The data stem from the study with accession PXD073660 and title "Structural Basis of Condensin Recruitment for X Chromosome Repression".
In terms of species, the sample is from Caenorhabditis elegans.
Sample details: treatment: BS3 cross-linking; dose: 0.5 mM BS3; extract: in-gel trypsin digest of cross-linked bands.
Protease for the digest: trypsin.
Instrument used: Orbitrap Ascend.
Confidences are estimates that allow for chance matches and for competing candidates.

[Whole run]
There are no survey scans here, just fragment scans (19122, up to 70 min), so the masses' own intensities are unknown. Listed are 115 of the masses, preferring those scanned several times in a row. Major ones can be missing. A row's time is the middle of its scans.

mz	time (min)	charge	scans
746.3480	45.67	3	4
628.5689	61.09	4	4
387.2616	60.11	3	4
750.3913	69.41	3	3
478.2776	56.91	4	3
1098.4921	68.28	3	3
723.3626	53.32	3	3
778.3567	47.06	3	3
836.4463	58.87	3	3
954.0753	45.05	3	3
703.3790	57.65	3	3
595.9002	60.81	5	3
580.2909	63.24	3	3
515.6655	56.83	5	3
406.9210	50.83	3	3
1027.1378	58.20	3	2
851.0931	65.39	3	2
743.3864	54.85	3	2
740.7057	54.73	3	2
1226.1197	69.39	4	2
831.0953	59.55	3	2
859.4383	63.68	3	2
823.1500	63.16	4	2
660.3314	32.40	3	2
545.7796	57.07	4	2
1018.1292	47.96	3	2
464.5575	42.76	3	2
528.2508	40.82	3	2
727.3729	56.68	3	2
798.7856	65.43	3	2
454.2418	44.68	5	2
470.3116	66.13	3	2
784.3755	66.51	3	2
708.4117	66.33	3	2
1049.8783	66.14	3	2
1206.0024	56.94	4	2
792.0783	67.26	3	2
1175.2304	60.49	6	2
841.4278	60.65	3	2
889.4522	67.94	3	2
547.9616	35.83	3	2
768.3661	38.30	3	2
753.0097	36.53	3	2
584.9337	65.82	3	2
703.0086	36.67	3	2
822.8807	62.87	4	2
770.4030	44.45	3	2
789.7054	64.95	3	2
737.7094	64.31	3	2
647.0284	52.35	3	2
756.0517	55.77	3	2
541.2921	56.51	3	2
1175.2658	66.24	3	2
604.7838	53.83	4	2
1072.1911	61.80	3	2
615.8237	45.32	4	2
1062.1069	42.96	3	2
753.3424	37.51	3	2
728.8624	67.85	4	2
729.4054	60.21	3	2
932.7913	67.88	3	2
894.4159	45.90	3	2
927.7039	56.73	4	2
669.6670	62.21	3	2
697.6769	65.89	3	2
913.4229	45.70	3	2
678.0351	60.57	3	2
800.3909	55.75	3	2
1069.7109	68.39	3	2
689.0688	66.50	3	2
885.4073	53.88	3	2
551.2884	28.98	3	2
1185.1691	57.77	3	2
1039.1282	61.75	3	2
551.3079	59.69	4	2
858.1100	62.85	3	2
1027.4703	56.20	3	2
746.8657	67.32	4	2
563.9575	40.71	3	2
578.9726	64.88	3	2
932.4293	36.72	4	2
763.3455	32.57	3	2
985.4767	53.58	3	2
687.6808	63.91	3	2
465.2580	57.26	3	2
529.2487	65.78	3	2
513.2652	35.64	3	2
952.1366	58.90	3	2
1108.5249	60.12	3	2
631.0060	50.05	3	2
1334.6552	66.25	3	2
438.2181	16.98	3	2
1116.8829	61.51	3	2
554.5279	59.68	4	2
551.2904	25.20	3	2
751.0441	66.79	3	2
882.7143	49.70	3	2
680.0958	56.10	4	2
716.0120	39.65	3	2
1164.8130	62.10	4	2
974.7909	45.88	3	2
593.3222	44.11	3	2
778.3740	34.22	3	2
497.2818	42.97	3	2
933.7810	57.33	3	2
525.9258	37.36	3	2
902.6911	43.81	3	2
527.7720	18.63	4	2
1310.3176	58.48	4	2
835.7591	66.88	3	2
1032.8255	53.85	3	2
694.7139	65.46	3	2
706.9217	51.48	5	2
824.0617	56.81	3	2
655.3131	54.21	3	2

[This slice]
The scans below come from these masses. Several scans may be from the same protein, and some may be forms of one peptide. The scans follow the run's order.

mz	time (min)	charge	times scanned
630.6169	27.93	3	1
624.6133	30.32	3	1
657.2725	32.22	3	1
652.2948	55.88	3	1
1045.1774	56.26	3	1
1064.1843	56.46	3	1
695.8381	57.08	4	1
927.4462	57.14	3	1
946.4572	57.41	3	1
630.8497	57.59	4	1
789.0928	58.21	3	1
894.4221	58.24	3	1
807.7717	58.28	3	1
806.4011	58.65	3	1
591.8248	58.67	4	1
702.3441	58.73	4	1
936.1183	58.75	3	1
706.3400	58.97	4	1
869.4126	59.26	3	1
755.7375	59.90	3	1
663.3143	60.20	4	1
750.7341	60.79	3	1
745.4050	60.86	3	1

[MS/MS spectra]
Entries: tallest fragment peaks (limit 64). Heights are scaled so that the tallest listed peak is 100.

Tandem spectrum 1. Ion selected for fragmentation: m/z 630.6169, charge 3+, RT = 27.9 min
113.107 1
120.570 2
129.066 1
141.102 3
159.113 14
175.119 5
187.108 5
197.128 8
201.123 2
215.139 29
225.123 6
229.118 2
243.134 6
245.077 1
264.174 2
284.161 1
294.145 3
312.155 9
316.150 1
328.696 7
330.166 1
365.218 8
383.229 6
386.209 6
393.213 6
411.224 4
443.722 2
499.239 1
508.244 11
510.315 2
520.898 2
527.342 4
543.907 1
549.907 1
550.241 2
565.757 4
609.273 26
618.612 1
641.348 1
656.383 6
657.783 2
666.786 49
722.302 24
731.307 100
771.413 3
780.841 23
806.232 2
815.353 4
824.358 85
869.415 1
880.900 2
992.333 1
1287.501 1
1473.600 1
Peptide: ELSVEDSDEDDEPVRR [99%]
From: Chromosome condensation protein dpy-27 (dpy-27, P48996)
Assigned peaks:
| m/z | ion |
|---|---|
| 175.119 | y1 |
| 527.342 | y4 |
| 264.174 | y4^2+ |
| 656.383 | y5 |
| 328.696 | y5^2+ |
| 771.413 | y6 |
| 386.209 | y6^2+ |
| 443.722 | y7^2+ |
| 508.244 | y8^2+ |
| 565.757 | y9^2+ |
| 609.273 | y10^2+ |
| 666.786 | y11^2+ |
| 731.307 | y12^2+ |
| 780.841 | y13^2+ |
| 520.898 | y13^3+ |
| 824.358 | y14^2+ |
| 549.907 | y14^3+ |
| 880.900 | y15^2+ |
| 243.134 | b2 |
| 330.166 | b3 |
| 510.315 | y4-17 |
| 869.415 | y7-17 |
| 499.239 | y8-18^2+ |
| 657.783 | y11-18^2+ |
| 722.302 | y12-18^2+ |
| 815.353 | y14-18^2+ |
| 225.123 | b2-18 |
| 312.155 | b3-18 |
| 411.224 | b4-18 |
| 215.139 | a2 |
| 159.113 | internal SV-28 |
| 187.108 | internal SV |
| 197.128 | internal PV |
| 201.123 | internal LS |
| 229.118 | internal VE |
| 245.077 | internal ED |
| 316.150 | internal SVE |
| 550.241 | y14^3+ M+1 |

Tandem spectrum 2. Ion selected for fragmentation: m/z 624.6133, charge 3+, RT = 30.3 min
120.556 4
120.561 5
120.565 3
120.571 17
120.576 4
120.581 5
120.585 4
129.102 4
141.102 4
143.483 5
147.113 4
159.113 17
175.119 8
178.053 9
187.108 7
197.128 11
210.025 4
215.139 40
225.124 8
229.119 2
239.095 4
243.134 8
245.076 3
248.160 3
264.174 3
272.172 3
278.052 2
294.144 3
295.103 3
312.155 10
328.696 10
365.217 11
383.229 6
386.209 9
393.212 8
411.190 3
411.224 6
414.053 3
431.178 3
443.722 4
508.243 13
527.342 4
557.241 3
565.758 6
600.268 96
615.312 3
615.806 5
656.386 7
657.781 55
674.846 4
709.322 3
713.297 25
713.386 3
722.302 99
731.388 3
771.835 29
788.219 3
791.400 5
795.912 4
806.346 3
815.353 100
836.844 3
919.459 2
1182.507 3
Compared with scan 1, the neutral mass is about 18.01 Da lighter. The peaks in common include that scan's y4, y4^2+, y5, y5^2+, y6^2+, y7^2+, y8^2+ and y9^2+. Shifted by that mass, divided by the ion's charge: that scan's y10^2+ to 600.268, y11^2+ to 657.781, y12^2+ to 722.302, y13^2+ to 771.835, y14^2+ to 815.353.
Peptide: ELSVEDS(-h2o)DEDDEPVRR [85%]
From: Chromosome condensation protein dpy-27 (dpy-27, P48996)
Assigned peaks:
| m/z | ion |
|---|---|
| 175.119 | y1 |
| 527.342 | y4 |
| 264.174 | y4^2+ |
| 656.386 | y5 |
| 328.696 | y5^2+ |
| 386.209 | y6^2+ |
| 443.722 | y7^2+ |
| 508.243 | y8^2+ |
| 565.758 | y9^2+ |
| 600.268 | y10^2+ |
| 657.781 | y11^2+ |
| 722.302 | y12^2+ |
| 771.835 | y13^2+ |
| 815.353 | y14^2+ |
| 243.134 | b2 |
| 557.241 | y9-17^2+ |
| 1182.507 | y10-17 |
| 713.297 | y12-18^2+ |
| 806.346 | y14-18^2+ |
| 225.124 | b2-18 |
| 312.155 | b3-18 |
| 411.224 | b4-18 |
| 215.139 | a2 |
| 159.113 | internal SV-28 |
| 187.108 | internal SV |
| 197.128 | internal PV |
| 229.119 | internal VE |
| 245.076 | internal ED |
| 431.178 | internal SVED |

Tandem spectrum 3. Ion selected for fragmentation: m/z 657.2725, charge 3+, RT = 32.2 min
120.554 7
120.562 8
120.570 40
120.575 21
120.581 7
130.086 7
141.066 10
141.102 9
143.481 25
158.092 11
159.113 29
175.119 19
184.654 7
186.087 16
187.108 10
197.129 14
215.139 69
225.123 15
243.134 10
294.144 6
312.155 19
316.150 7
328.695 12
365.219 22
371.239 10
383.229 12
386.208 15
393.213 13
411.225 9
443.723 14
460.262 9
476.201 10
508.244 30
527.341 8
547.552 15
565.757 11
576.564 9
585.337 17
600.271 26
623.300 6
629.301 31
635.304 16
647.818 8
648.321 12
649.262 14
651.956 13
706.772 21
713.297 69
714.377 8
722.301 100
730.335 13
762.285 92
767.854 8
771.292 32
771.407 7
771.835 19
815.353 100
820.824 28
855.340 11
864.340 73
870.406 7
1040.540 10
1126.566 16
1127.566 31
Compared with scan 1, this peptide measures about 79.97 Da heavier. Shared peaks include that scan's y1, y4, y5^2+, y6, y6^2+, y7^2+, y8^2+ and y9^2+. Moved by the same mass, divided by the ion's charge: scan 1's y10^2+ to 649.262, y11^2+ to 706.772, y12^2+ to 771.292, y13^2+ to 820.824, y13^3+ to 547.552.
Peptide: ELSVEDS(ph)DEDDEPVRR [99%]
From: Chromosome condensation protein dpy-27 (dpy-27, P48996)
Assigned peaks:
| m/z | ion |
|---|---|
| 175.119 | y1 |
| 527.341 | y4 |
| 328.695 | y5^2+ |
| 771.407 | y6 |
| 386.208 | y6^2+ |
| 443.723 | y7^2+ |
| 508.244 | y8^2+ |
| 565.757 | y9^2+ |
| 649.262 | y10^2+ |
| 706.772 | y11^2+ |
| 771.292 | y12^2+ |
| 820.824 | y13^2+ |
| 547.552 | y13^3+ |
| 864.340 | y14^2+ |
| 576.564 | y14^3+ |
| 243.134 | b2 |
| 158.092 | y1-17 |
| 600.271 | y10-98^2+ |
| 722.301 | y12-98^2+ |
| 762.285 | y12-18^2+ |
| 771.835 | y13-98^2+ |
| 815.353 | y14-98^2+ |
| 855.340 | y14-18^2+ |
| 225.123 | b2-18 |
| 312.155 | b3-18 |
| 411.225 | b4-18 |
| 215.139 | a2 |
| 159.113 | internal SV-28 |
| 187.108 | internal SV |
| 197.129 | internal PV |
| 316.150 | internal SVE |

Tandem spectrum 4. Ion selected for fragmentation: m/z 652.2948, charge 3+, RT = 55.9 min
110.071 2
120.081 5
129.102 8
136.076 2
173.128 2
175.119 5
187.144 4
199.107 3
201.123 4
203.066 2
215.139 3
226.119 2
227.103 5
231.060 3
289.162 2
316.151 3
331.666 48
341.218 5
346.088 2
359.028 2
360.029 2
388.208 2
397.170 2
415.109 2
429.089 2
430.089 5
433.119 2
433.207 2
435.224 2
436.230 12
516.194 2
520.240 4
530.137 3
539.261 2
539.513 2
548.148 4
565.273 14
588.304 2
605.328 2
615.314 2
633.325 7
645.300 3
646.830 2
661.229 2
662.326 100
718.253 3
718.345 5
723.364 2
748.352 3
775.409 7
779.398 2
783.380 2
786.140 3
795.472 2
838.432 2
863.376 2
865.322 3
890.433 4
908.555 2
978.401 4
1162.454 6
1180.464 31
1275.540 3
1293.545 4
Peptide: LSDFGLDDDSDLPEFNR [99%]
From: Chromosome condensation protein dpy-27 (dpy-27, P48996)
Assigned peaks:
| m/z | ion |
|---|---|
| 175.119 | y1 |
| 289.162 | y2 |
| 436.230 | y3 |
| 565.273 | y4 |
| 662.326 | y5 |
| 331.666 | y5^2+ |
| 775.409 | y6 |
| 388.208 | y6^2+ |
| 890.433 | y7 |
| 201.123 | b2 |
| 316.151 | b3 |
| 520.240 | b5 |
| 633.325 | b6 |
| 748.352 | b7 |
| 863.376 | b8 |
| 978.401 | b9 |
| 1180.464 | b11 |
| 1293.545 | b12 |
| 645.300 | y5-17 |
| 615.314 | b6-18 |
| 1162.454 | b11-18 |
| 1275.540 | b12-18 |
| 173.128 | a2 |
| 605.328 | a6 |
| 199.107 | internal PE-28 |
| 203.066 | internal SD |
| 227.103 | internal PE |
| 231.060 | internal DD |
| 346.088 | internal DDD |
| 433.119 | internal DDDS |
| 433.207 | internal DFGL |
| 120.081 | Imm-F |

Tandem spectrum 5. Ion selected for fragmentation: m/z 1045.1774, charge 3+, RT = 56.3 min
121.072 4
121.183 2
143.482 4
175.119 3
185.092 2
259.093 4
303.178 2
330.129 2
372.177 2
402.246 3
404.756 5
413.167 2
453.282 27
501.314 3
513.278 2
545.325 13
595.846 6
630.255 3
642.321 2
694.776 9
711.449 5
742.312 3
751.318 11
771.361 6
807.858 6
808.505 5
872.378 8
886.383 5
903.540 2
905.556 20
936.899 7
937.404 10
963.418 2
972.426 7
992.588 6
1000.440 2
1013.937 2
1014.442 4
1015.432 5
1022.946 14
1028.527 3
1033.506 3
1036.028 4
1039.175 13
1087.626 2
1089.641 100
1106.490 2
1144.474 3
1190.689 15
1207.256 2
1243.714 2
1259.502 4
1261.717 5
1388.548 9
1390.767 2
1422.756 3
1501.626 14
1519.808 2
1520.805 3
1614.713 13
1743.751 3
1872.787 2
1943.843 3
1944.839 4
Peptide: RQVEEEDEEDELIEEATPSPPPIVVQR [99%]
From: Chromosome condensation protein dpy-27 (dpy-27, P48996)
Assigned peaks:
| m/z | ion |
|---|---|
| 175.119 | y1 |
| 303.178 | y2 |
| 402.246 | y3 |
| 501.314 | y4 |
| 711.449 | y6 |
| 808.505 | y7 |
| 404.756 | y7^2+ |
| 905.556 | y8 |
| 453.282 | y8^2+ |
| 992.588 | y9 |
| 1089.641 | y10 |
| 545.325 | y10^2+ |
| 1190.689 | y11 |
| 595.846 | y11^2+ |
| 1261.717 | y12 |
| 1390.767 | y13 |
| 1519.808 | y14 |
| 513.278 | b4 |
| 642.321 | b5 |
| 771.361 | b6 |
| 886.383 | b7 |
| 1015.432 | b8 |
| 1144.474 | b9 |
| 1259.502 | b10 |
| 630.255 | b10^2+ |
| 1388.548 | b11 |
| 694.776 | b11^2+ |
| 1501.626 | b12 |
| 751.318 | b12^2+ |
| 1614.713 | b13 |
| 807.858 | b13^2+ |
| 1743.751 | b14 |
| 872.378 | b14^2+ |
| 1872.787 | b15 |
| 936.899 | b15^2+ |
| 1943.843 | b16 |
| 972.426 | b16^2+ |
| 1022.946 | b17^2+ |
| 1243.714 | y12-18 |
| 742.312 | b12-18^2+ |
| 963.418 | b16-18^2+ |
| 1013.937 | b17-18^2+ |
| 1039.175 | precursor-18^3+ |
| 185.092 | internal PS |
| 259.093 | internal EE |
| 330.129 | internal EEA |
| 372.177 | internal IEE |
| 937.404 | b15^2+ M+1 |
| 1014.442 | b17-18^2+ M+1 |
| 1520.805 | y14 M+1 |
| 1944.839 | b16 M+1 |

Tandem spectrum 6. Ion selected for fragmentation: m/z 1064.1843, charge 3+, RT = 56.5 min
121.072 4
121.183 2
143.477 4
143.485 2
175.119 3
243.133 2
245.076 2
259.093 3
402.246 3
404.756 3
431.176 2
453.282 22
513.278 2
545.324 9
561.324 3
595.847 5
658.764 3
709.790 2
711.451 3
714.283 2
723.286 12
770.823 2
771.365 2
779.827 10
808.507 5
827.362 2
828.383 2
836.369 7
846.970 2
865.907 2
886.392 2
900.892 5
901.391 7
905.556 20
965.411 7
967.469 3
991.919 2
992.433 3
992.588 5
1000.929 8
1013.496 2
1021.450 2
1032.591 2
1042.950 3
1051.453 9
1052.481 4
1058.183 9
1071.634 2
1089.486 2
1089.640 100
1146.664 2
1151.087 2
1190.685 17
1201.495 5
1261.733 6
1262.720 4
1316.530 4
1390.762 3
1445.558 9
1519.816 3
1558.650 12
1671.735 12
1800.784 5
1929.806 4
Peptide: RQVEEEDE(cam)EDELIEEATPSPPPIVVQR [35%]; else RQVEEEDEE(cam)DELIEEATPSPPPIVVQR [35%]
The fragments leave the site open.
From: Chromosome condensation protein dpy-27 (dpy-27, P48996), if the peptide is right
Assigned peaks, taking the likeliest candidate:
| m/z | ion |
|---|---|
| 175.119 | y1 |
| 402.246 | y3 |
| 711.451 | y6 |
| 808.507 | y7 |
| 404.756 | y7^2+ |
| 905.556 | y8 |
| 453.282 | y8^2+ |
| 992.588 | y9 |
| 1089.640 | y10 |
| 545.324 | y10^2+ |
| 1190.685 | y11 |
| 595.847 | y11^2+ |
| 1261.733 | y12 |
| 1390.762 | y13 |
| 1519.816 | y14 |
| 513.278 | b4 |
| 771.365 | b6 |
| 886.392 | b7 |
| 1201.495 | b9 |
| 1316.530 | b10 |
| 658.764 | b10^2+ |
| 1445.558 | b11 |
| 723.286 | b11^2+ |
| 1558.650 | b12 |
| 779.827 | b12^2+ |
| 1671.735 | b13 |
| 836.369 | b13^2+ |
| 1800.784 | b14 |
| 900.892 | b14^2+ |
| 1929.806 | b15 |
| 965.411 | b15^2+ |
| 1000.929 | b16^2+ |
| 1051.453 | b17^2+ |
| 1071.634 | y10-18 |
| 714.283 | b11-18^2+ |
| 770.823 | b12-18^2+ |
| 827.362 | b13-18^2+ |
| 991.919 | b16-18^2+ |
| 1042.950 | b17-17^2+ |
| 1058.183 | precursor-18^3+ |
| 243.133 | internal EL |
| 245.076 | internal ED |
| 259.093 | internal EE |
| 431.176 | internal EEAT |
| 901.391 | b14^2+ M+1 |

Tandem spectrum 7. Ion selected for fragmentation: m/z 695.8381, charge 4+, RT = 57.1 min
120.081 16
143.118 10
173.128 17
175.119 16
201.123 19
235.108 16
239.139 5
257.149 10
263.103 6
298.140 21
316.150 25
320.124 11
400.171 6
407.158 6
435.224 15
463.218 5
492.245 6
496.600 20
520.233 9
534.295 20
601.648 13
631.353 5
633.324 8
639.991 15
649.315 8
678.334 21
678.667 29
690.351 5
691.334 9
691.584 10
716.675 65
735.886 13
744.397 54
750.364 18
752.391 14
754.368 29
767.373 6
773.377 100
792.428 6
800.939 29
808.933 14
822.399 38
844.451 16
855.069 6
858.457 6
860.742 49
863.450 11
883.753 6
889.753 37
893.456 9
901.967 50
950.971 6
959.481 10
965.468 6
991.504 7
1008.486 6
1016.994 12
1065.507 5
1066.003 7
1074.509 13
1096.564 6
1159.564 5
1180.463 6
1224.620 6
Relative to scan 4, this peptide measures about 825.46 Da heavier. Recurring here: scan 4's b2, b3, b6, b11 and y1. Moved by the same mass, divided by the ion's charge: that scan's y5^2+ to 744.397 (y12^2+ here), y6^2+ to 800.939 (y13^2+ here).
Peptide: LSDFGLDDDSDLPEFNRFPPATRR [99%]
From: Chromosome condensation protein dpy-27 (dpy-27, P48996)
Assigned peaks:
| m/z | ion |
|---|---|
| 175.119 | y1 |
| 631.353 | y10^2+ |
| 744.397 | y12^2+ |
| 496.600 | y12^3+ |
| 800.939 | y13^2+ |
| 534.295 | y13^3+ |
| 858.457 | y14^2+ |
| 901.967 | y15^2+ |
| 601.648 | y15^3+ |
| 959.481 | y16^2+ |
| 639.991 | y16^3+ |
| 1016.994 | y17^2+ |
| 678.334 | y17^3+ |
| 1074.509 | y18^2+ |
| 716.675 | y18^3+ |
| 754.368 | y19^3+ |
| 1159.564 | y20^2+ |
| 773.377 | y20^3+ |
| 822.399 | y21^3+ |
| 860.742 | y22^3+ |
| 889.753 | y23^3+ |
| 201.123 | b2 |
| 316.150 | b3 |
| 463.218 | b4 |
| 633.324 | b6 |
| 1180.463 | b11 |
| 735.886 | y12-17^2+ |
| 792.428 | y13-17^2+ |
| 893.456 | y15-17^2+ |
| 950.971 | y16-17^2+ |
| 1008.486 | y17-17^2+ |
| 1065.507 | y18-18^2+ |
| 1066.003 | y18-17^2+ |
| 298.140 | b3-18 |
| 173.128 | a2 |
| 435.224 | a4 |
| 691.334 | precursor-18^4+ |
| 691.584 | precursor-17^4+ |
| 235.108 | internal DF-28 |
| 263.103 | internal DF |
| 320.124 | internal DFG |
| 407.158 | internal SDFG |
| 120.081 | Imm-F |
| 678.667 | y17^3+ M+1 |

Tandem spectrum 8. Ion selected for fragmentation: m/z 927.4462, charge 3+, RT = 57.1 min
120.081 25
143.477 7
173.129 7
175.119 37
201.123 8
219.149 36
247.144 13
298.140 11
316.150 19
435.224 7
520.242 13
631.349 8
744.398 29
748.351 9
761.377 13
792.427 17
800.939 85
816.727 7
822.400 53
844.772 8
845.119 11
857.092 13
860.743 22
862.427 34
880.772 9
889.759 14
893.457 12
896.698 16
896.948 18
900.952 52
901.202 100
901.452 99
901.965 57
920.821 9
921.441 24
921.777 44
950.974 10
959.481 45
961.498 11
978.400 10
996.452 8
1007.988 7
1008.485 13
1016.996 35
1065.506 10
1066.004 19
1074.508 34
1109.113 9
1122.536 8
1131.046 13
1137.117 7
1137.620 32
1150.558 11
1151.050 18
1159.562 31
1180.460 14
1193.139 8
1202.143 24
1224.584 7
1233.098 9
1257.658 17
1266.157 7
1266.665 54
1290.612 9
The same neutral mass as scan 7, at another charge and at about the same time. The peaks in common include scan 7's y15^2+, y16^2+, y17^2+, y18^2+, y20^2+, y21^3+, y22^3+ and y23^3+.
Peptide: LSDFGLDDDSDLPEFNRFPPATRR [99%]
From: Chromosome condensation protein dpy-27 (dpy-27, P48996)
Assigned peaks:
| m/z | ion |
|---|---|
| 175.119 | y1 |
| 631.349 | y10^2+ |
| 744.398 | y12^2+ |
| 800.939 | y13^2+ |
| 901.965 | y15^2+ |
| 959.481 | y16^2+ |
| 1016.996 | y17^2+ |
| 1074.508 | y18^2+ |
| 1131.046 | y19^2+ |
| 1159.562 | y20^2+ |
| 1233.098 | y21^2+ |
| 822.400 | y21^3+ |
| 1290.612 | y22^2+ |
| 860.743 | y22^3+ |
| 889.759 | y23^3+ |
| 201.123 | b2 |
| 316.150 | b3 |
| 520.242 | b5 |
| 748.351 | b7 |
| 978.400 | b9 |
| 1180.460 | b11 |
| 792.427 | y13-17^2+ |
| 893.457 | y15-17^2+ |
| 950.974 | y16-17^2+ |
| 1007.988 | y17-18^2+ |
| 1008.485 | y17-17^2+ |
| 1065.506 | y18-18^2+ |
| 1066.004 | y18-17^2+ |
| 1122.536 | y19-17^2+ |
| 1150.558 | y20-18^2+ |
| 1151.050 | y20-17^2+ |
| 1224.584 | y21-17^2+ |
| 298.140 | b3-18 |
| 173.129 | a2 |
| 921.441 | precursor-18^3+ |
| 921.777 | precursor-17^3+ |
| 120.081 | Imm-F |

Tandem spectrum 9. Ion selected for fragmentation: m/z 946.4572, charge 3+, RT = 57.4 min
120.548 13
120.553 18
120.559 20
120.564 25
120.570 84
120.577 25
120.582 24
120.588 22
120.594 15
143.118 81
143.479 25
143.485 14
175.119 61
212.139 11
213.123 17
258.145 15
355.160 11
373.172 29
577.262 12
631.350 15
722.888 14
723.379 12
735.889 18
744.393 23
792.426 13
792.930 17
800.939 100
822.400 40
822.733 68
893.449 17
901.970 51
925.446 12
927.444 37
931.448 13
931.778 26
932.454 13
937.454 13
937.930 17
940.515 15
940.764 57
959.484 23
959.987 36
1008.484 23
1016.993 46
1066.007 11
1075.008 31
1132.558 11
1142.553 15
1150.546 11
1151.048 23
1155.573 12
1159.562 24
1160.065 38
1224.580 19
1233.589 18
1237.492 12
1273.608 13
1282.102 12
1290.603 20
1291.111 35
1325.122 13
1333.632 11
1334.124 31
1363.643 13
Compared with scan 7, this peptide measures about 57.03 Da heavier. Shared peaks include scan 7's y10^2+, y12^2+, y13^2+, y15^2+, y16^2+, y17^2+, y20^2+ and y21^3+. Shifted by that mass: that scan's b2 to 258.145, b3 to 373.172, b11 to 1237.492.
Peptide: (cam)-LSDFGLDDDSDLPEFNRFPPATRR [80%]
From: Chromosome condensation protein dpy-27 (dpy-27, P48996), if the peptide is right
Assigned peaks:
| m/z | ion |
|---|---|
| 175.119 | y1 |
| 631.350 | y10^2+ |
| 744.393 | y12^2+ |
| 800.939 | y13^2+ |
| 901.970 | y15^2+ |
| 959.484 | y16^2+ |
| 1016.993 | y17^2+ |
| 1159.562 | y20^2+ |
| 822.400 | y21^3+ |
| 1290.603 | y22^2+ |
| 1334.124 | y23^2+ |
| 258.145 | b2 |
| 373.172 | b3 |
| 577.262 | b5 |
| 1237.492 | b11 |
| 735.889 | y12-17^2+ |
| 792.426 | y13-17^2+ |
| 893.449 | y15-17^2+ |
| 1008.484 | y17-17^2+ |
| 1150.546 | y20-18^2+ |
| 1151.048 | y20-17^2+ |
| 1224.580 | y21-17^2+ |
| 1282.102 | y22-17^2+ |
| 1325.122 | y23-18^2+ |
| 355.160 | b3-18 |
| 143.118 | a1 |
| 792.930 | y13-17^2+ M+1 |
| 822.733 | y21^3+ M+1 |
| 959.987 | y16^2+ M+1 |
| 1160.065 | y20^2+ M+1 |
| 1291.111 | y22^2+ M+1 |

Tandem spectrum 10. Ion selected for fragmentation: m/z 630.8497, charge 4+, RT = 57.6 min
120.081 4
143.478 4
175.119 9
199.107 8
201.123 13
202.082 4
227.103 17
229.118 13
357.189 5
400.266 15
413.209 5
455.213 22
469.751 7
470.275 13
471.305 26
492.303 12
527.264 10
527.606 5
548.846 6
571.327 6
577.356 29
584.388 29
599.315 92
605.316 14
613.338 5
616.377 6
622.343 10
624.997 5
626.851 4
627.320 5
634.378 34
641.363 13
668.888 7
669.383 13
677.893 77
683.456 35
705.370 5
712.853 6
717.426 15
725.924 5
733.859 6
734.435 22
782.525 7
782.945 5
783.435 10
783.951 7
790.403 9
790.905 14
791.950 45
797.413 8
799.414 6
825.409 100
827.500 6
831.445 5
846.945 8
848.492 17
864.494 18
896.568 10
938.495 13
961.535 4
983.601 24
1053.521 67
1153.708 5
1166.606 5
Peptide: RAEIEPEIDLSNGLSNVVIAPKR [99%]
From: Chromosome condensation protein dpy-27 (dpy-27, P48996)
Assigned peaks:
| m/z | ion |
|---|---|
| 175.119 | y1 |
| 400.266 | y3 |
| 471.305 | y4 |
| 584.388 | y5 |
| 683.456 | y6 |
| 782.525 | y7 |
| 896.568 | y8 |
| 983.601 | y9 |
| 492.303 | y9^2+ |
| 548.846 | y10^2+ |
| 1153.708 | y11 |
| 577.356 | y11^2+ |
| 634.378 | y12^2+ |
| 677.893 | y13^2+ |
| 734.435 | y14^2+ |
| 791.950 | y15^2+ |
| 848.492 | y16^2+ |
| 961.535 | y18^2+ |
| 641.363 | y18^3+ |
| 357.189 | b3 |
| 470.275 | b4 |
| 599.315 | b5 |
| 825.409 | b7 |
| 413.209 | b7^2+ |
| 938.495 | b8 |
| 469.751 | b8^2+ |
| 1053.521 | b9 |
| 527.264 | b9^2+ |
| 1166.606 | b10 |
| 627.320 | b11^2+ |
| 712.853 | b13^2+ |
| 668.888 | y13-18^2+ |
| 669.383 | y13-17^2+ |
| 725.924 | y14-17^2+ |
| 782.945 | y15-18^2+ |
| 783.435 | y15-17^2+ |
| 797.413 | a7 |
| 199.107 | internal EP-28 |
| 201.123 | internal LS |
| 202.082 | internal SN |
| 227.103 | internal EP |
| 229.118 | internal ID |
| 455.213 | internal PEID |

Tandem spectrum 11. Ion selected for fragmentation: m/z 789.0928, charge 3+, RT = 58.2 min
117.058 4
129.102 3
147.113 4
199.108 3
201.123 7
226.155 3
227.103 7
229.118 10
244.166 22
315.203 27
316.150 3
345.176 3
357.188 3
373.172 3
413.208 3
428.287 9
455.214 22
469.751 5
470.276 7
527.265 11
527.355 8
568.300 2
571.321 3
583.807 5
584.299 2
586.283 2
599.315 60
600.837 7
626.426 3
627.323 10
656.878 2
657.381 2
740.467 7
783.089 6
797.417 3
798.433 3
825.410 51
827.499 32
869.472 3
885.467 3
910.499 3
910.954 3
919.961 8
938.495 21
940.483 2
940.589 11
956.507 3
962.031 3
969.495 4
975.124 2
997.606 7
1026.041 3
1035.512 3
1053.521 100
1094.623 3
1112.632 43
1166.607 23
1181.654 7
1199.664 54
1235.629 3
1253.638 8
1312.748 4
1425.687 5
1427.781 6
Against scan 10, the neutral mass is about 155.11 Da lighter. Shared peaks include that scan's b7, b7^2+, b8, b8^2+, b9, b9^2+, b10 and b11^2+. Shifted by that mass, divided by the ion's charge: scan 10's y14^2+ to 656.878 (y13^2+ here).
Peptide: RAEIEPEIDLSN(deam)GLSNVVIAPK [99%]
From: Chromosome condensation protein dpy-27 (dpy-27, P48996)
Assigned peaks:
| m/z | ion |
|---|---|
| 147.113 | y1 |
| 244.166 | y2 |
| 315.203 | y3 |
| 428.287 | y4 |
| 527.355 | y5 |
| 626.426 | y6 |
| 740.467 | y7 |
| 827.499 | y8 |
| 940.589 | y9 |
| 997.606 | y10 |
| 1112.632 | y11 |
| 1199.664 | y12 |
| 1312.748 | y13 |
| 656.878 | y13^2+ |
| 1427.781 | y14 |
| 357.188 | b3 |
| 470.276 | b4 |
| 599.315 | b5 |
| 825.410 | b7 |
| 413.208 | b7^2+ |
| 938.495 | b8 |
| 469.751 | b8^2+ |
| 1053.521 | b9 |
| 527.265 | b9^2+ |
| 1166.607 | b10 |
| 583.807 | b10^2+ |
| 1253.638 | b11 |
| 627.323 | b11^2+ |
| 1425.687 | b13 |
| 919.961 | b17^2+ |
| 969.495 | b18^2+ |
| 1026.041 | b19^2+ |
| 129.102 | y1-18 |
| 226.155 | y2-18 |
| 1094.623 | y11-18 |
| 1181.654 | y12-18 |
| 1035.512 | b9-18 |
| 1235.629 | b11-18 |
| 910.954 | b17-18^2+ |
| 571.321 | a5 |
| 797.417 | a7 |
| 910.499 | a8 |
| 783.089 | precursor-18^3+ |
| 199.108 | internal EP-28 |
| 201.123 | internal LS |
| 227.103 | internal EP |
| 229.118 | internal ID |
| 316.150 | internal DLS |
| 373.172 | internal LSN(deam)G |
| 455.214 | internal PEID |
| 568.300 | internal PEIDL |
| 657.381 | y13^2+ M+1 |

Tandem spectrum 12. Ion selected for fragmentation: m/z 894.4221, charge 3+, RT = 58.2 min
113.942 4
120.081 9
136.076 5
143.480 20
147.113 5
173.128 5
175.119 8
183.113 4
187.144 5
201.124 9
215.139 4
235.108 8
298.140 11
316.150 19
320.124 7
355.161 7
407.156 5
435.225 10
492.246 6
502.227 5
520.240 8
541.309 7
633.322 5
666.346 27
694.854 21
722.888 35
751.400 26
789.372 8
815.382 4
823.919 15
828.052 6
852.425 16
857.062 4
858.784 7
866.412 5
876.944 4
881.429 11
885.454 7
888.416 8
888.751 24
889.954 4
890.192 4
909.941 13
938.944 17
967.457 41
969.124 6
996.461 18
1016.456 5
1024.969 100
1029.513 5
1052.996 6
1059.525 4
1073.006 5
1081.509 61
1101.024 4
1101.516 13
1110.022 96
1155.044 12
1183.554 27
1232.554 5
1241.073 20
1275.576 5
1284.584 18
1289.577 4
Peptide: LSDFGLDDD(cam)SDLPEFNRFPPATR [25%]; else LSDFGLDDDSD(cam)LPEFNRFPPATR [15%]; else LSDFGLDDDSDLPE(cam)FNRFPPATR [10%]; else LSDFGLDD(cam)DSDLPEFNRFPPATR [10%]
The fragments leave the site open.
From: Chromosome condensation protein dpy-27 (dpy-27, P48996), if the peptide is right
Assigned peaks, taking the likeliest candidate:
| m/z | ion |
|---|---|
| 175.119 | y1 |
| 541.309 | y5 |
| 666.346 | y11^2+ |
| 722.888 | y12^2+ |
| 823.919 | y14^2+ |
| 909.941 | y15^2+ |
| 967.457 | y16^2+ |
| 1024.969 | y17^2+ |
| 1081.509 | y18^2+ |
| 1110.022 | y19^2+ |
| 1183.554 | y20^2+ |
| 789.372 | y20^3+ |
| 1241.073 | y21^2+ |
| 1284.584 | y22^2+ |
| 201.124 | b2 |
| 316.150 | b3 |
| 520.240 | b5 |
| 633.322 | b6 |
| 1016.456 | y17-17^2+ |
| 1073.006 | y18-17^2+ |
| 1101.024 | y19-18^2+ |
| 1101.516 | y19-17^2+ |
| 1232.554 | y21-17^2+ |
| 1275.576 | y22-18^2+ |
| 183.113 | b2-18 |
| 298.140 | b3-18 |
| 502.227 | b5-18 |
| 173.128 | a2 |
| 492.246 | a5 |
| 888.416 | precursor-18^3+ |
| 888.751 | precursor-17^3+ |
| 320.124 | internal DFG |
| 407.156 | internal SDFG |
| 120.081 | Imm-F |

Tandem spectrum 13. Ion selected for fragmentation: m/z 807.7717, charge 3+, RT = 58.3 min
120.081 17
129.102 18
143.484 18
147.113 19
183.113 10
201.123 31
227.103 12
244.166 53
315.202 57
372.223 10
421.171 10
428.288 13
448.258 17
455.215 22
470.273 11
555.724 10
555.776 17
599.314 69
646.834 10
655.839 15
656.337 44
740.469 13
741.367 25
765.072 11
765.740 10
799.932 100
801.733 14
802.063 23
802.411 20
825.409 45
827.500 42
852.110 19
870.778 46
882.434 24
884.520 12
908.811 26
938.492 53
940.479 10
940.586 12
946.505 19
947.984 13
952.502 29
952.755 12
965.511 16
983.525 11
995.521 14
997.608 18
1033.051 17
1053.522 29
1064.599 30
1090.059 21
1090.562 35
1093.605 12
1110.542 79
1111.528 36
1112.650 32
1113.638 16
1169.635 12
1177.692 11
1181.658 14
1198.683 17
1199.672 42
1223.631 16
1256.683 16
Peptide: RAEIEPEID(cam)LSNGLSNVVIAPK [45%]; else RAEIE(cam)PEIDLSNGLSNVVIAPK [15%]; else RAEIEPE(cam)IDLSNGLSNVVIAPK [10%]
The fragments leave the site open.
From: Chromosome condensation protein dpy-27 (dpy-27, P48996), if the peptide is right
Assigned peaks, taking the likeliest candidate:
| m/z | ion |
|---|---|
| 147.113 | y1 |
| 244.166 | y2 |
| 315.202 | y3 |
| 428.288 | y4 |
| 740.469 | y7 |
| 827.500 | y8 |
| 940.586 | y9 |
| 997.608 | y10 |
| 1198.683 | y12 |
| 470.273 | b4 |
| 599.314 | b5 |
| 825.409 | b7 |
| 938.492 | b8 |
| 1110.542 | b9 |
| 555.776 | b9^2+ |
| 1223.631 | b10 |
| 655.839 | b11^2+ |
| 741.367 | b13^2+ |
| 947.984 | b17^2+ |
| 129.102 | y1-18 |
| 1181.658 | y12-17 |
| 646.834 | b11-18^2+ |
| 183.113 | internal LS-18 |
| 201.123 | internal LS |
| 227.103 | internal EP |

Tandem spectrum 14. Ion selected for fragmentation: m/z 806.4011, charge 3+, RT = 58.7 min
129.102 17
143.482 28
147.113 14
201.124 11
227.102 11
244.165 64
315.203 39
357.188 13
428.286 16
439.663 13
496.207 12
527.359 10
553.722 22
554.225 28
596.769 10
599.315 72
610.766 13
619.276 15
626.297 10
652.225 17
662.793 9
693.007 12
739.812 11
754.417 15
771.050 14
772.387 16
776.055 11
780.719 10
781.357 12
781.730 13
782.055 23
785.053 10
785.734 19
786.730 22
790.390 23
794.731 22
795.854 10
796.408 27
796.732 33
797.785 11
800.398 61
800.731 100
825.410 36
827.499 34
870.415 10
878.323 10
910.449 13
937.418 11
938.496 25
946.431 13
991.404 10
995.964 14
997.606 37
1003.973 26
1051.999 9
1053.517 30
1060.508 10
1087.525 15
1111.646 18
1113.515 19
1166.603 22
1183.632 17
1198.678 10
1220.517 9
Against scan 11, the neutral mass is about 51.92 Da heavier. The peaks in common include scan 11's b5, y1, y2, y3, y4, y5, y8 and y10. Shifted by that mass, divided by the ion's charge: that scan's b19^2+ to 1051.999.
Peptide: RAEIEPEIDLSNGLSNVVIAPK with an iron(III) ion in place of three protons (+52.911 Da); the site is not settled [90%]
From: Chromosome condensation protein dpy-27 (dpy-27, P48996)
Assigned peaks:
| m/z | ion |
|---|---|
| 147.113 | y1 |
| 244.165 | y2 |
| 315.203 | y3 |
| 428.286 | y4 |
| 527.359 | y5 |
| 827.499 | y8 |
| 997.606 | y10 |
| 1111.646 | y11 |
| 1198.678 | y12 |
| 357.188 | b3 |
| 599.315 | b5 |
| 878.323 | b7 |
| 439.663 | b7^2+ |
| 991.404 | b8 |
| 496.207 | b8^2+ |
| 553.722 | b9^2+ |
| 795.854 | b14^2+ |
| 1051.999 | b19^2+ |
| 1087.525 | b20^2+ |
| 129.102 | y1-18 |
| 937.418 | b17-17^2+ |
| 800.398 | precursor-18^3+ |
| 800.731 | precursor-17^3+ |
| 201.124 | internal LS |
| 227.102 | internal EP |
| 554.225 | b9^2+ M+1 |

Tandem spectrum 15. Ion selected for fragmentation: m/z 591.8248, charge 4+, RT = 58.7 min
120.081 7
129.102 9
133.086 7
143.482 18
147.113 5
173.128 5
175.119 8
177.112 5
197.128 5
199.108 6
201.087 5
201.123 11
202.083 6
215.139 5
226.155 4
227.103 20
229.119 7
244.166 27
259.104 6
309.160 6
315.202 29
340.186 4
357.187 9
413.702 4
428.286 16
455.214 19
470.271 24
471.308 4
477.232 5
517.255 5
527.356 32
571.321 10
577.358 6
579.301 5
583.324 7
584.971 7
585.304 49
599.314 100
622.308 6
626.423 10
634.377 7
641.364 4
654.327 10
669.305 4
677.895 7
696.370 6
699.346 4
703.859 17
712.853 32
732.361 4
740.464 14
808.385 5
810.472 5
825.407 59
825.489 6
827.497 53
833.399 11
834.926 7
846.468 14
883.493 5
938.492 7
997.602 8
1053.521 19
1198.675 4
Against scan 11, this peptide measures about 0.99 Da lighter. The peaks in common include scan 11's y2, y3, y4, y5, y6, y7, y8 and y10. Moved by the same mass: that scan's y12 to 1198.675.
Peptide: RAEIEPEIDLSNGLSNVVIAPK [99%]
From: Chromosome condensation protein dpy-27 (dpy-27, P48996)
Assigned peaks:
| m/z | ion |
|---|---|
| 147.113 | y1 |
| 244.166 | y2 |
| 315.202 | y3 |
| 428.286 | y4 |
| 527.356 | y5 |
| 626.423 | y6 |
| 740.464 | y7 |
| 827.497 | y8 |
| 997.602 | y10 |
| 1198.675 | y12 |
| 883.493 | y17^2+ |
| 357.187 | b3 |
| 470.271 | b4 |
| 599.314 | b5 |
| 696.370 | b6 |
| 825.407 | b7 |
| 938.492 | b8 |
| 1053.521 | b9 |
| 712.853 | b13^2+ |
| 129.102 | y1-18 |
| 226.155 | y2-18 |
| 810.472 | y8-17 |
| 808.385 | b7-17 |
| 571.321 | a5 |
| 173.128 | internal LS-28 |
| 199.108 | internal EP-28 |
| 201.087 | internal AE |
| 201.123 | internal LS |
| 202.083 | internal SN |
| 227.103 | internal EP |
| 229.119 | internal ID |
| 259.104 | internal SNG |
| 340.186 | internal IEP |
| 455.214 | internal PEID |

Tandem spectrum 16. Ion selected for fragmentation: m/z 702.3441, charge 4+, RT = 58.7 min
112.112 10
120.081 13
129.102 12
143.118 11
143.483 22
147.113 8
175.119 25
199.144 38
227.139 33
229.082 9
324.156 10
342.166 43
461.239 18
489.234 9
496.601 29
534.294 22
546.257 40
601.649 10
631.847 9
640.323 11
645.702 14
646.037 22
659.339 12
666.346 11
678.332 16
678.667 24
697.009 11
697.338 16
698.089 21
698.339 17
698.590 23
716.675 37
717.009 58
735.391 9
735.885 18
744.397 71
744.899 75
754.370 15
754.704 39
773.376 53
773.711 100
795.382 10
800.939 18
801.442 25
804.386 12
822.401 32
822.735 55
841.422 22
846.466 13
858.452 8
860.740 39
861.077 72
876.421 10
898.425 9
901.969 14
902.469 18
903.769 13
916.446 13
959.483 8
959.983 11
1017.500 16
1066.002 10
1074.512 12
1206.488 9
Relative to scan 7, this peptide measures about 26.02 Da heavier. Recurring here: scan 7's y16^2+, y17^3+, y18^2+, y18^3+, y19^3+, y20^3+, y21^3+ and y22^3+. Shifted by that mass: scan 7's b3 to 342.166, b4 to 489.234, b6 to 659.339, b11 to 1206.488.
Peptide: (+26)-LSDFGLDDDSDLPEFNRFPPATRR [90%]
From: Chromosome condensation protein dpy-27 (dpy-27, P48996)
Assigned peaks:
| m/z | ion |
|---|---|
| 175.119 | y1 |
| 744.397 | y12^2+ |
| 496.601 | y12^3+ |
| 800.939 | y13^2+ |
| 534.294 | y13^3+ |
| 858.452 | y14^2+ |
| 901.969 | y15^2+ |
| 601.649 | y15^3+ |
| 959.483 | y16^2+ |
| 678.332 | y17^3+ |
| 1074.512 | y18^2+ |
| 716.675 | y18^3+ |
| 754.370 | y19^3+ |
| 773.376 | y20^3+ |
| 822.401 | y21^3+ |
| 860.740 | y22^3+ |
| 227.139 | b2 |
| 342.166 | b3 |
| 489.234 | b4 |
| 546.257 | b5 |
| 659.339 | b6 |
| 1206.488 | b11 |
| 735.391 | y12-18^2+ |
| 735.885 | y12-17^2+ |
| 1066.002 | y18-17^2+ |
| 324.156 | b3-18 |
| 112.112 | a1 |
| 199.144 | a2 |
| 461.239 | a4 |
| 698.089 | precursor-17^4+ |
| 120.081 | Imm-F |
| 678.667 | y17^3+ M+1 |
| 698.339 | precursor-17^4+ M+1 |
| 698.590 | precursor-17^4+ M+2 |
| 717.009 | y18^3+ M+1 |
| 744.899 | y12^2+ M+1 |
| 754.704 | y19^3+ M+1 |
| 773.711 | y20^3+ M+1 |
| 801.442 | y13^2+ M+1 |
| 822.735 | y21^3+ M+1 |
| 861.077 | y22^3+ M+1 |
| 902.469 | y15^2+ M+1 |
| 959.983 | y16^2+ M+1 |

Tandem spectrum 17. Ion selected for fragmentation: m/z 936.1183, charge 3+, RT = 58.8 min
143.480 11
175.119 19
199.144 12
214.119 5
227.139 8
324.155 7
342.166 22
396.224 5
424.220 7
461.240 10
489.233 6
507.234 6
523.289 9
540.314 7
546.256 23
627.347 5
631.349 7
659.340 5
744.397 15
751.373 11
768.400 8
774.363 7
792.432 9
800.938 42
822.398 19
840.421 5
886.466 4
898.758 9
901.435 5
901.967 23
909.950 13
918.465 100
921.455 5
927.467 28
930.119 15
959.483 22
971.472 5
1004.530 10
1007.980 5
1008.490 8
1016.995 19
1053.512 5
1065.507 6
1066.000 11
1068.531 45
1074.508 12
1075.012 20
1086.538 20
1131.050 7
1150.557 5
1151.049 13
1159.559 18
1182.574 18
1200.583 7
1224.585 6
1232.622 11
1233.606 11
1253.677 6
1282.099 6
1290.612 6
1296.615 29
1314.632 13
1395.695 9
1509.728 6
Same neutral mass as scan 16, in a different charge state and at about the same time. The peaks in common include that scan's b6, y1, y12^2+, y13^2+, y15^2+, y16^2+, y18^2+ and y21^3+.
Peptide: (+26)-LSDFGLDDDSDLPEFNRFPPATRR [90%]
From: Chromosome condensation protein dpy-27 (dpy-27, P48996)
Assigned peaks:
| m/z | ion |
|---|---|
| 175.119 | y1 |
| 631.349 | y10^2+ |
| 744.397 | y12^2+ |
| 800.938 | y13^2+ |
| 901.967 | y15^2+ |
| 959.483 | y16^2+ |
| 1016.995 | y17^2+ |
| 1074.508 | y18^2+ |
| 1131.050 | y19^2+ |
| 1159.559 | y20^2+ |
| 822.398 | y21^3+ |
| 1290.612 | y22^2+ |
| 227.139 | b2 |
| 342.166 | b3 |
| 489.233 | b4 |
| 546.256 | b5 |
| 659.340 | b6 |
| 774.363 | b7 |
| 792.432 | y13-17^2+ |
| 1007.980 | y17-18^2+ |
| 1008.490 | y17-17^2+ |
| 1065.507 | y18-18^2+ |
| 1066.000 | y18-17^2+ |
| 1150.557 | y20-18^2+ |
| 1151.049 | y20-17^2+ |
| 1224.585 | y21-17^2+ |
| 1282.099 | y22-17^2+ |
| 324.155 | b3-18 |
| 199.144 | a2 |
| 461.240 | a4 |
| 930.119 | precursor-18^3+ |
| 1075.012 | y18^2+ M+1 |

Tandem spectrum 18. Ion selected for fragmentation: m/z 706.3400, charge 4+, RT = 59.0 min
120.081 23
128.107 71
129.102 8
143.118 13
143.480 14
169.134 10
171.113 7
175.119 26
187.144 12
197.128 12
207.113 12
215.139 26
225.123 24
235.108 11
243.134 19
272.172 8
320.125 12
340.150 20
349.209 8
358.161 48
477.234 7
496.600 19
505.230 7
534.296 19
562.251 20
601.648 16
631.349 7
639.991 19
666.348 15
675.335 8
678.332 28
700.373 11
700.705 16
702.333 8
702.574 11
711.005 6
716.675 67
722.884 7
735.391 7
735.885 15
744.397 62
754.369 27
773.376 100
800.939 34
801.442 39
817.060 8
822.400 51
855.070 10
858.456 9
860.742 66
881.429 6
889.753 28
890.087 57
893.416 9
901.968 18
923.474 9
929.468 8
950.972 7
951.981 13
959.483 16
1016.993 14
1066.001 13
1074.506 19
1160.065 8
Against scan 7, the neutral mass is about 42.01 Da heavier. Recurring here: scan 7's y17^3+, y18^2+, y18^3+, y19^3+, y20^3+, y21^3+, y22^3+ and y23^3+. Moved by the same mass: that scan's b2 to 243.134, b3 to 358.161, b4 to 505.230, b6 to 675.335.
Peptide: (ac)-LSDFGLDDDSDLPEFNRFPPATRR [90%]
From: Chromosome condensation protein dpy-27 (dpy-27, P48996)
Assigned peaks:
| m/z | ion |
|---|---|
| 175.119 | y1 |
| 349.209 | y6^2+ |
| 631.349 | y10^2+ |
| 744.397 | y12^2+ |
| 496.600 | y12^3+ |
| 800.939 | y13^2+ |
| 534.296 | y13^3+ |
| 858.456 | y14^2+ |
| 901.968 | y15^2+ |
| 601.648 | y15^3+ |
| 959.483 | y16^2+ |
| 639.991 | y16^3+ |
| 1016.993 | y17^2+ |
| 678.332 | y17^3+ |
| 1074.506 | y18^2+ |
| 716.675 | y18^3+ |
| 754.369 | y19^3+ |
| 773.376 | y20^3+ |
| 822.400 | y21^3+ |
| 860.742 | y22^3+ |
| 889.753 | y23^3+ |
| 243.134 | b2 |
| 358.161 | b3 |
| 505.230 | b4 |
| 562.251 | b5 |
| 675.335 | b6 |
| 735.391 | y12-18^2+ |
| 735.885 | y12-17^2+ |
| 950.972 | y16-17^2+ |
| 1066.001 | y18-17^2+ |
| 225.123 | b2-18 |
| 340.150 | b3-18 |
| 128.107 | a1 |
| 215.139 | a2 |
| 477.234 | a4 |
| 143.118 | internal GL-28 |
| 171.113 | internal GL |
| 320.125 | internal DFG |
| 120.081 | Imm-F |
| 801.442 | y13^2+ M+1 |
| 890.087 | y23^3+ M+1 |

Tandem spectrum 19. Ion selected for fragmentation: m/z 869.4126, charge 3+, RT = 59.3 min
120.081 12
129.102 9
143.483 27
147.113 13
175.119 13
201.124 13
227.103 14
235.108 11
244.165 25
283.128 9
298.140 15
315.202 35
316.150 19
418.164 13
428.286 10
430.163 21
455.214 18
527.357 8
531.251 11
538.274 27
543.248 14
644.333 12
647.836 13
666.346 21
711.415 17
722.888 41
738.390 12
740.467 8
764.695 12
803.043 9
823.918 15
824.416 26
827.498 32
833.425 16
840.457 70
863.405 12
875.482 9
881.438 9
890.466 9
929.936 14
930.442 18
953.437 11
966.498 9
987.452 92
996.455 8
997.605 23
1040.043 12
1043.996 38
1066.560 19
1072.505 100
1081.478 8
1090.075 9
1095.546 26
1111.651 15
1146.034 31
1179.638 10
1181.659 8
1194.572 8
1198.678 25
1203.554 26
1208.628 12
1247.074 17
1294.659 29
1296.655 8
Compared with scan 8, this peptide measures about 174.10 Da lighter. Shared peaks include scan 8's b2, b3 and y1. Moved by the same mass, divided by the ion's charge: scan 8's y17^2+ to 929.936 (y16^2+ here), y18^2+ to 987.452 (y17^2+ here), y19^2+ to 1043.996 (y18^2+ here), y20^2+ to 1072.505 (y19^2+ here), y21^2+ to 1146.034 (y20^2+ here).
Peptide: LSDFGLDD(-h2o)DSDLPEFNRFPPATR [80%]; else LSDFGLDDD(-h2o)SDLPEFNRFPPATR [5%]
The fragments leave the site open.
From: Chromosome condensation protein dpy-27 (dpy-27, P48996)
Assigned peaks, taking the likeliest candidate:
| m/z | ion |
|---|---|
| 175.119 | y1 |
| 666.346 | y11^2+ |
| 722.888 | y12^2+ |
| 823.918 | y14^2+ |
| 881.438 | y15^2+ |
| 929.936 | y16^2+ |
| 987.452 | y17^2+ |
| 1043.996 | y18^2+ |
| 1072.505 | y19^2+ |
| 1146.034 | y20^2+ |
| 1203.554 | y21^2+ |
| 1247.074 | y22^2+ |
| 201.124 | b2 |
| 316.150 | b3 |
| 298.140 | b3-18 |
| 863.405 | precursor-18^3+ |
| 455.214 | internal DLPE |
| 120.081 | Imm-F |
| 824.416 | y14^2+ M+1 |
| 930.442 | y16^2+ M+1 |

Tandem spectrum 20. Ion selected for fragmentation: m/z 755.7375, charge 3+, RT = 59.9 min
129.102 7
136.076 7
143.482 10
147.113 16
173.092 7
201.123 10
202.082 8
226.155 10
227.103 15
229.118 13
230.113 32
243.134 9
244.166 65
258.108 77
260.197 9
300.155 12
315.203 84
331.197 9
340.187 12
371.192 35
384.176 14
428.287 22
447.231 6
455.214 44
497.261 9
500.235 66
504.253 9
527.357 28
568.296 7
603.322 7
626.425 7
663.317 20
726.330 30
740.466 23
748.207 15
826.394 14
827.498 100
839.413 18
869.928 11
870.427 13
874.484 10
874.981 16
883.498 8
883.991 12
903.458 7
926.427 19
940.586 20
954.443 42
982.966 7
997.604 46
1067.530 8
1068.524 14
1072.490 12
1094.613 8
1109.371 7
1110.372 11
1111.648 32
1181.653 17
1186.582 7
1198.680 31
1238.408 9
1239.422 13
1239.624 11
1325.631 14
Compared with scan 15, this peptide measures about 99.08 Da lighter. The peaks in common include scan 15's y3, y4, y5, y6, y7, y8, y10 and y12. Shifted by that mass: that scan's b3 to 258.108 (b2 here), b4 to 371.192 (b3 here), b5 to 500.235 (b4 here), b7 to 726.330 (b6 here), b8 to 839.413 (b7 here).
Peptide: (cam)-AEIEPEIDLSNGLSNVVIAPK [50%]; else AE(cam)IEPEIDLSNGLSNVVIAPK [20%]
The fragments leave the site open.
From: Chromosome condensation protein dpy-27 (dpy-27, P48996), if the peptide is right
Assigned peaks, taking the likeliest candidate:
| m/z | ion |
|---|---|
| 147.113 | y1 |
| 244.166 | y2 |
| 315.203 | y3 |
| 428.287 | y4 |
| 527.357 | y5 |
| 626.425 | y6 |
| 740.466 | y7 |
| 827.498 | y8 |
| 940.586 | y9 |
| 997.604 | y10 |
| 1111.648 | y11 |
| 1198.680 | y12 |
| 258.108 | b2 |
| 371.192 | b3 |
| 500.235 | b4 |
| 726.330 | b6 |
| 839.413 | b7 |
| 954.443 | b8 |
| 1067.530 | b9 |
| 1325.631 | b12 |
| 129.102 | y1-18 |
| 226.155 | y2-18 |
| 1094.613 | y11-17 |
| 1181.653 | y12-17 |
| 874.484 | y17-18^2+ |
| 874.981 | y17-17^2+ |
| 230.113 | a2 |
| 201.123 | internal LS |
| 202.082 | internal SN |
| 227.103 | internal EP |
| 229.118 | internal ID |
| 243.134 | internal EI |
| 340.187 | internal IEP |
| 455.214 | internal PEID |
| 568.296 | internal PEIDL |

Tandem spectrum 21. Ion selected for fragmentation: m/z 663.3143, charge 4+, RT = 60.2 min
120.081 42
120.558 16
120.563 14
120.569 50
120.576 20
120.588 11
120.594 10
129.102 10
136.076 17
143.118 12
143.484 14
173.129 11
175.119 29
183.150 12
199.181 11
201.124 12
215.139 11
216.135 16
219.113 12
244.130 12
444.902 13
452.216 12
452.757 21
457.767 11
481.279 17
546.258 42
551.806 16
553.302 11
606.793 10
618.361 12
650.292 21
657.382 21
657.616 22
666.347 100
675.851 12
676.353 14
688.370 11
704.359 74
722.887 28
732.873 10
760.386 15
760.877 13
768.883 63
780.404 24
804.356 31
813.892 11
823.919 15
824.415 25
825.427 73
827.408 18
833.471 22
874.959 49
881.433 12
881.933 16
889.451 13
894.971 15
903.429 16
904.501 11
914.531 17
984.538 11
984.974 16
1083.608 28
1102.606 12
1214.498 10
Peptide: no reliable match

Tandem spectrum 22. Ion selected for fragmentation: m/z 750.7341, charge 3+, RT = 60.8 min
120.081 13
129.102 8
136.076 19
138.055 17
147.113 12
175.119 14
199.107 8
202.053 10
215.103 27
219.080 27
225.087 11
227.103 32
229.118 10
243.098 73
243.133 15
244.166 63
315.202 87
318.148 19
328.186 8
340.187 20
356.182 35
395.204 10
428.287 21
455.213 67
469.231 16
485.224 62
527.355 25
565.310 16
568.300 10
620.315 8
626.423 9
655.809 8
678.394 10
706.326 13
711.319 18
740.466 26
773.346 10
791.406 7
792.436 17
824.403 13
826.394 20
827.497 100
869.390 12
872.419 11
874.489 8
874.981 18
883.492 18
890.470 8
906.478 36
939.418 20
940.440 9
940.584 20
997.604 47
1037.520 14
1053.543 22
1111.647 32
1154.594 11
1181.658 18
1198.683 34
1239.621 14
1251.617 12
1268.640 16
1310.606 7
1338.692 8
Relative to scan 15, the neutral mass is about 114.09 Da lighter. Shared peaks include that scan's y4, y5, y6, y7, y8, y10, y12 and y17^2+. Moved by the same mass: that scan's b3 to 243.098 (b2 here), b4 to 356.182 (b3 here), b5 to 485.224 (b4 here), b7 to 711.319 (b6 here), b8 to 824.403 (b7 here).
Peptide: (ac)-AEIEPEIDLSNGLSNVVIAPK [85%]
From: Chromosome condensation protein dpy-27 (dpy-27, P48996)
Assigned peaks:
| m/z | ion |
|---|---|
| 147.113 | y1 |
| 244.166 | y2 |
| 315.202 | y3 |
| 428.287 | y4 |
| 527.355 | y5 |
| 626.423 | y6 |
| 740.466 | y7 |
| 827.497 | y8 |
| 940.584 | y9 |
| 997.604 | y10 |
| 1111.647 | y11 |
| 1198.683 | y12 |
| 883.492 | y17^2+ |
| 243.098 | b2 |
| 356.182 | b3 |
| 485.224 | b4 |
| 711.319 | b6 |
| 824.403 | b7 |
| 1310.606 | b12 |
| 129.102 | y1-18 |
| 1181.658 | y12-17 |
| 874.489 | y17-18^2+ |
| 874.981 | y17-17^2+ |
| 225.087 | b2-18 |
| 215.103 | a2 |
| 328.186 | a3 |
| 199.107 | internal EP-28 |
| 227.103 | internal EP |
| 229.118 | internal ID |
| 243.133 | internal EI |
| 340.187 | internal IEP |
| 455.213 | internal PEID |
| 469.231 | internal EIEP |
| 568.300 | internal PEIDL |

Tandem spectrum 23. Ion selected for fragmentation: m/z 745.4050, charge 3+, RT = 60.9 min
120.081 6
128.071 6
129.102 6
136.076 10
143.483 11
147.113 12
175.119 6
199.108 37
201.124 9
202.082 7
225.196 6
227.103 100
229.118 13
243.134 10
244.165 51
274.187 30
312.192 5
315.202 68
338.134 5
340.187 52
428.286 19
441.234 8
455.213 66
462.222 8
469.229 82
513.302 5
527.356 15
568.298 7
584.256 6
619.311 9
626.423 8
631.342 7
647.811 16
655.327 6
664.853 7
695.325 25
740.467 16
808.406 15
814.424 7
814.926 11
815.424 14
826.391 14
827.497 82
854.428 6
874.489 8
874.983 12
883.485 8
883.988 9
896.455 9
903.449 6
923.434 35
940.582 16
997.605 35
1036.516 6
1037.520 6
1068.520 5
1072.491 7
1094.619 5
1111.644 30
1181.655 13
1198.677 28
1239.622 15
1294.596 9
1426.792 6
Against scan 22, the neutral mass is about 15.99 Da lighter. Shared peaks include scan 22's y6, y7, y8, y9, y10, y11, y12 and y17^2+. Moved by the same mass: scan 22's b3 to 340.187, b4 to 469.229, b6 to 695.325, b7 to 808.406.
Peptide: (+26)-AEIEPEIDLSNGLSNVVIAPK [80%]
From: Chromosome condensation protein dpy-27 (dpy-27, P48996), if the peptide is right
Assigned peaks:
| m/z | ion |
|---|---|
| 147.113 | y1 |
| 244.165 | y2 |
| 315.202 | y3 |
| 428.286 | y4 |
| 527.356 | y5 |
| 626.423 | y6 |
| 740.467 | y7 |
| 827.497 | y8 |
| 940.582 | y9 |
| 997.605 | y10 |
| 1111.644 | y11 |
| 1198.677 | y12 |
| 1426.792 | y14 |
| 883.485 | y17^2+ |
| 227.103 | b2 |
| 340.187 | b3 |
| 469.229 | b4 |
| 695.325 | b6 |
| 808.406 | b7 |
| 923.434 | b8 |
| 1036.516 | b9 |
| 129.102 | y1-18 |
| 1094.619 | y11-17 |
| 1181.655 | y12-17 |
| 874.489 | y17-18^2+ |
| 199.108 | a2 |
| 312.192 | a3 |
| 441.234 | a4 |
| 201.124 | internal LS |
| 202.082 | internal SN |
| 229.118 | internal ID |
| 243.134 | internal EI |
| 455.213 | internal PEID |
| 568.298 | internal PEIDL |
| 655.327 | internal PEIDLS |
| 874.983 | y17-18^2+ M+1 |
| 883.988 | y17^2+ M+1 |
| 1037.520 | b9 M+1 |

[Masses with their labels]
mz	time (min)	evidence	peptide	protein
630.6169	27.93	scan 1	ELSVEDSDEDDEPVRR	dpy-27
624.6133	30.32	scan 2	ELSVEDS(-h2o)DEDDEPVRR	dpy-27
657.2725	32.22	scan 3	ELSVEDS(ph)DEDDEPVRR	dpy-27
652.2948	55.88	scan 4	LSDFGLDDDSDLPEFNR	dpy-27
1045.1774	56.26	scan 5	RQVEEEDEEDELIEEATPSPPPIVVQR	dpy-27
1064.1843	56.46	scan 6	RQVEEEDE(cam)EDELIEEATPSPPPIVVQR (only a guess)	dpy-27, if the peptide is right
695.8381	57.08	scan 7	LSDFGLDDDSDLPEFNRFPPATRR	dpy-27
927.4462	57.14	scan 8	LSDFGLDDDSDLPEFNRFPPATRR	dpy-27
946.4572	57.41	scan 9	(cam)-LSDFGLDDDSDLPEFNRFPPATRR (uncertain)	dpy-27, if the peptide is right
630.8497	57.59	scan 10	RAEIEPEIDLSNGLSNVVIAPKR	dpy-27
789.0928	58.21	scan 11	RAEIEPEIDLSN(deam)GLSNVVIAPK	dpy-27
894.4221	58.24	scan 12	LSDFGLDDD(cam)SDLPEFNRFPPATR (only a guess)	dpy-27, if the peptide is right
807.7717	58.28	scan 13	RAEIEPEID(cam)LSNGLSNVVIAPK (only a guess)	dpy-27, if the peptide is right
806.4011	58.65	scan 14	RAEIEPEIDLSNGLSNVVIAPK plus an iron(III) ion in place of three protons (+52.911 Da), site not determined	dpy-27
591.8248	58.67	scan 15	RAEIEPEIDLSNGLSNVVIAPK	dpy-27
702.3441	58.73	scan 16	(+26)-LSDFGLDDDSDLPEFNRFPPATRR	dpy-27
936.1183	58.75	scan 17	(+26)-LSDFGLDDDSDLPEFNRFPPATRR	dpy-27
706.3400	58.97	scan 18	(ac)-LSDFGLDDDSDLPEFNRFPPATRR	dpy-27
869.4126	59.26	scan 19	LSDFGLDD(-h2o)DSDLPEFNRFPPATR (site uncertain)	dpy-27
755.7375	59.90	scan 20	(cam)-AEIEPEIDLSNGLSNVVIAPK (uncertain)	dpy-27, if the peptide is right
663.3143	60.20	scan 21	unassigned	-
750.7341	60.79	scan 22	(ac)-AEIEPEIDLSNGLSNVVIAPK	dpy-27
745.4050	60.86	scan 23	(+26)-AEIEPEIDLSNGLSNVVIAPK (uncertain)	dpy-27, if the peptide is right

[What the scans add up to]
- Scans 1, 2, 3, 4, 5, 7, 8, 10, 11, 14, 15, 16, 17, 18, 19 and 22: 8 peptides of Chromosome condensation protein dpy-27 (dpy-27, P48996). These scans cover residues 1361-1383, 1393-1432 and 1436-1462 of its 1469 residues. Scans 6, 9, 12, 13, 20 and 23 may belong here too.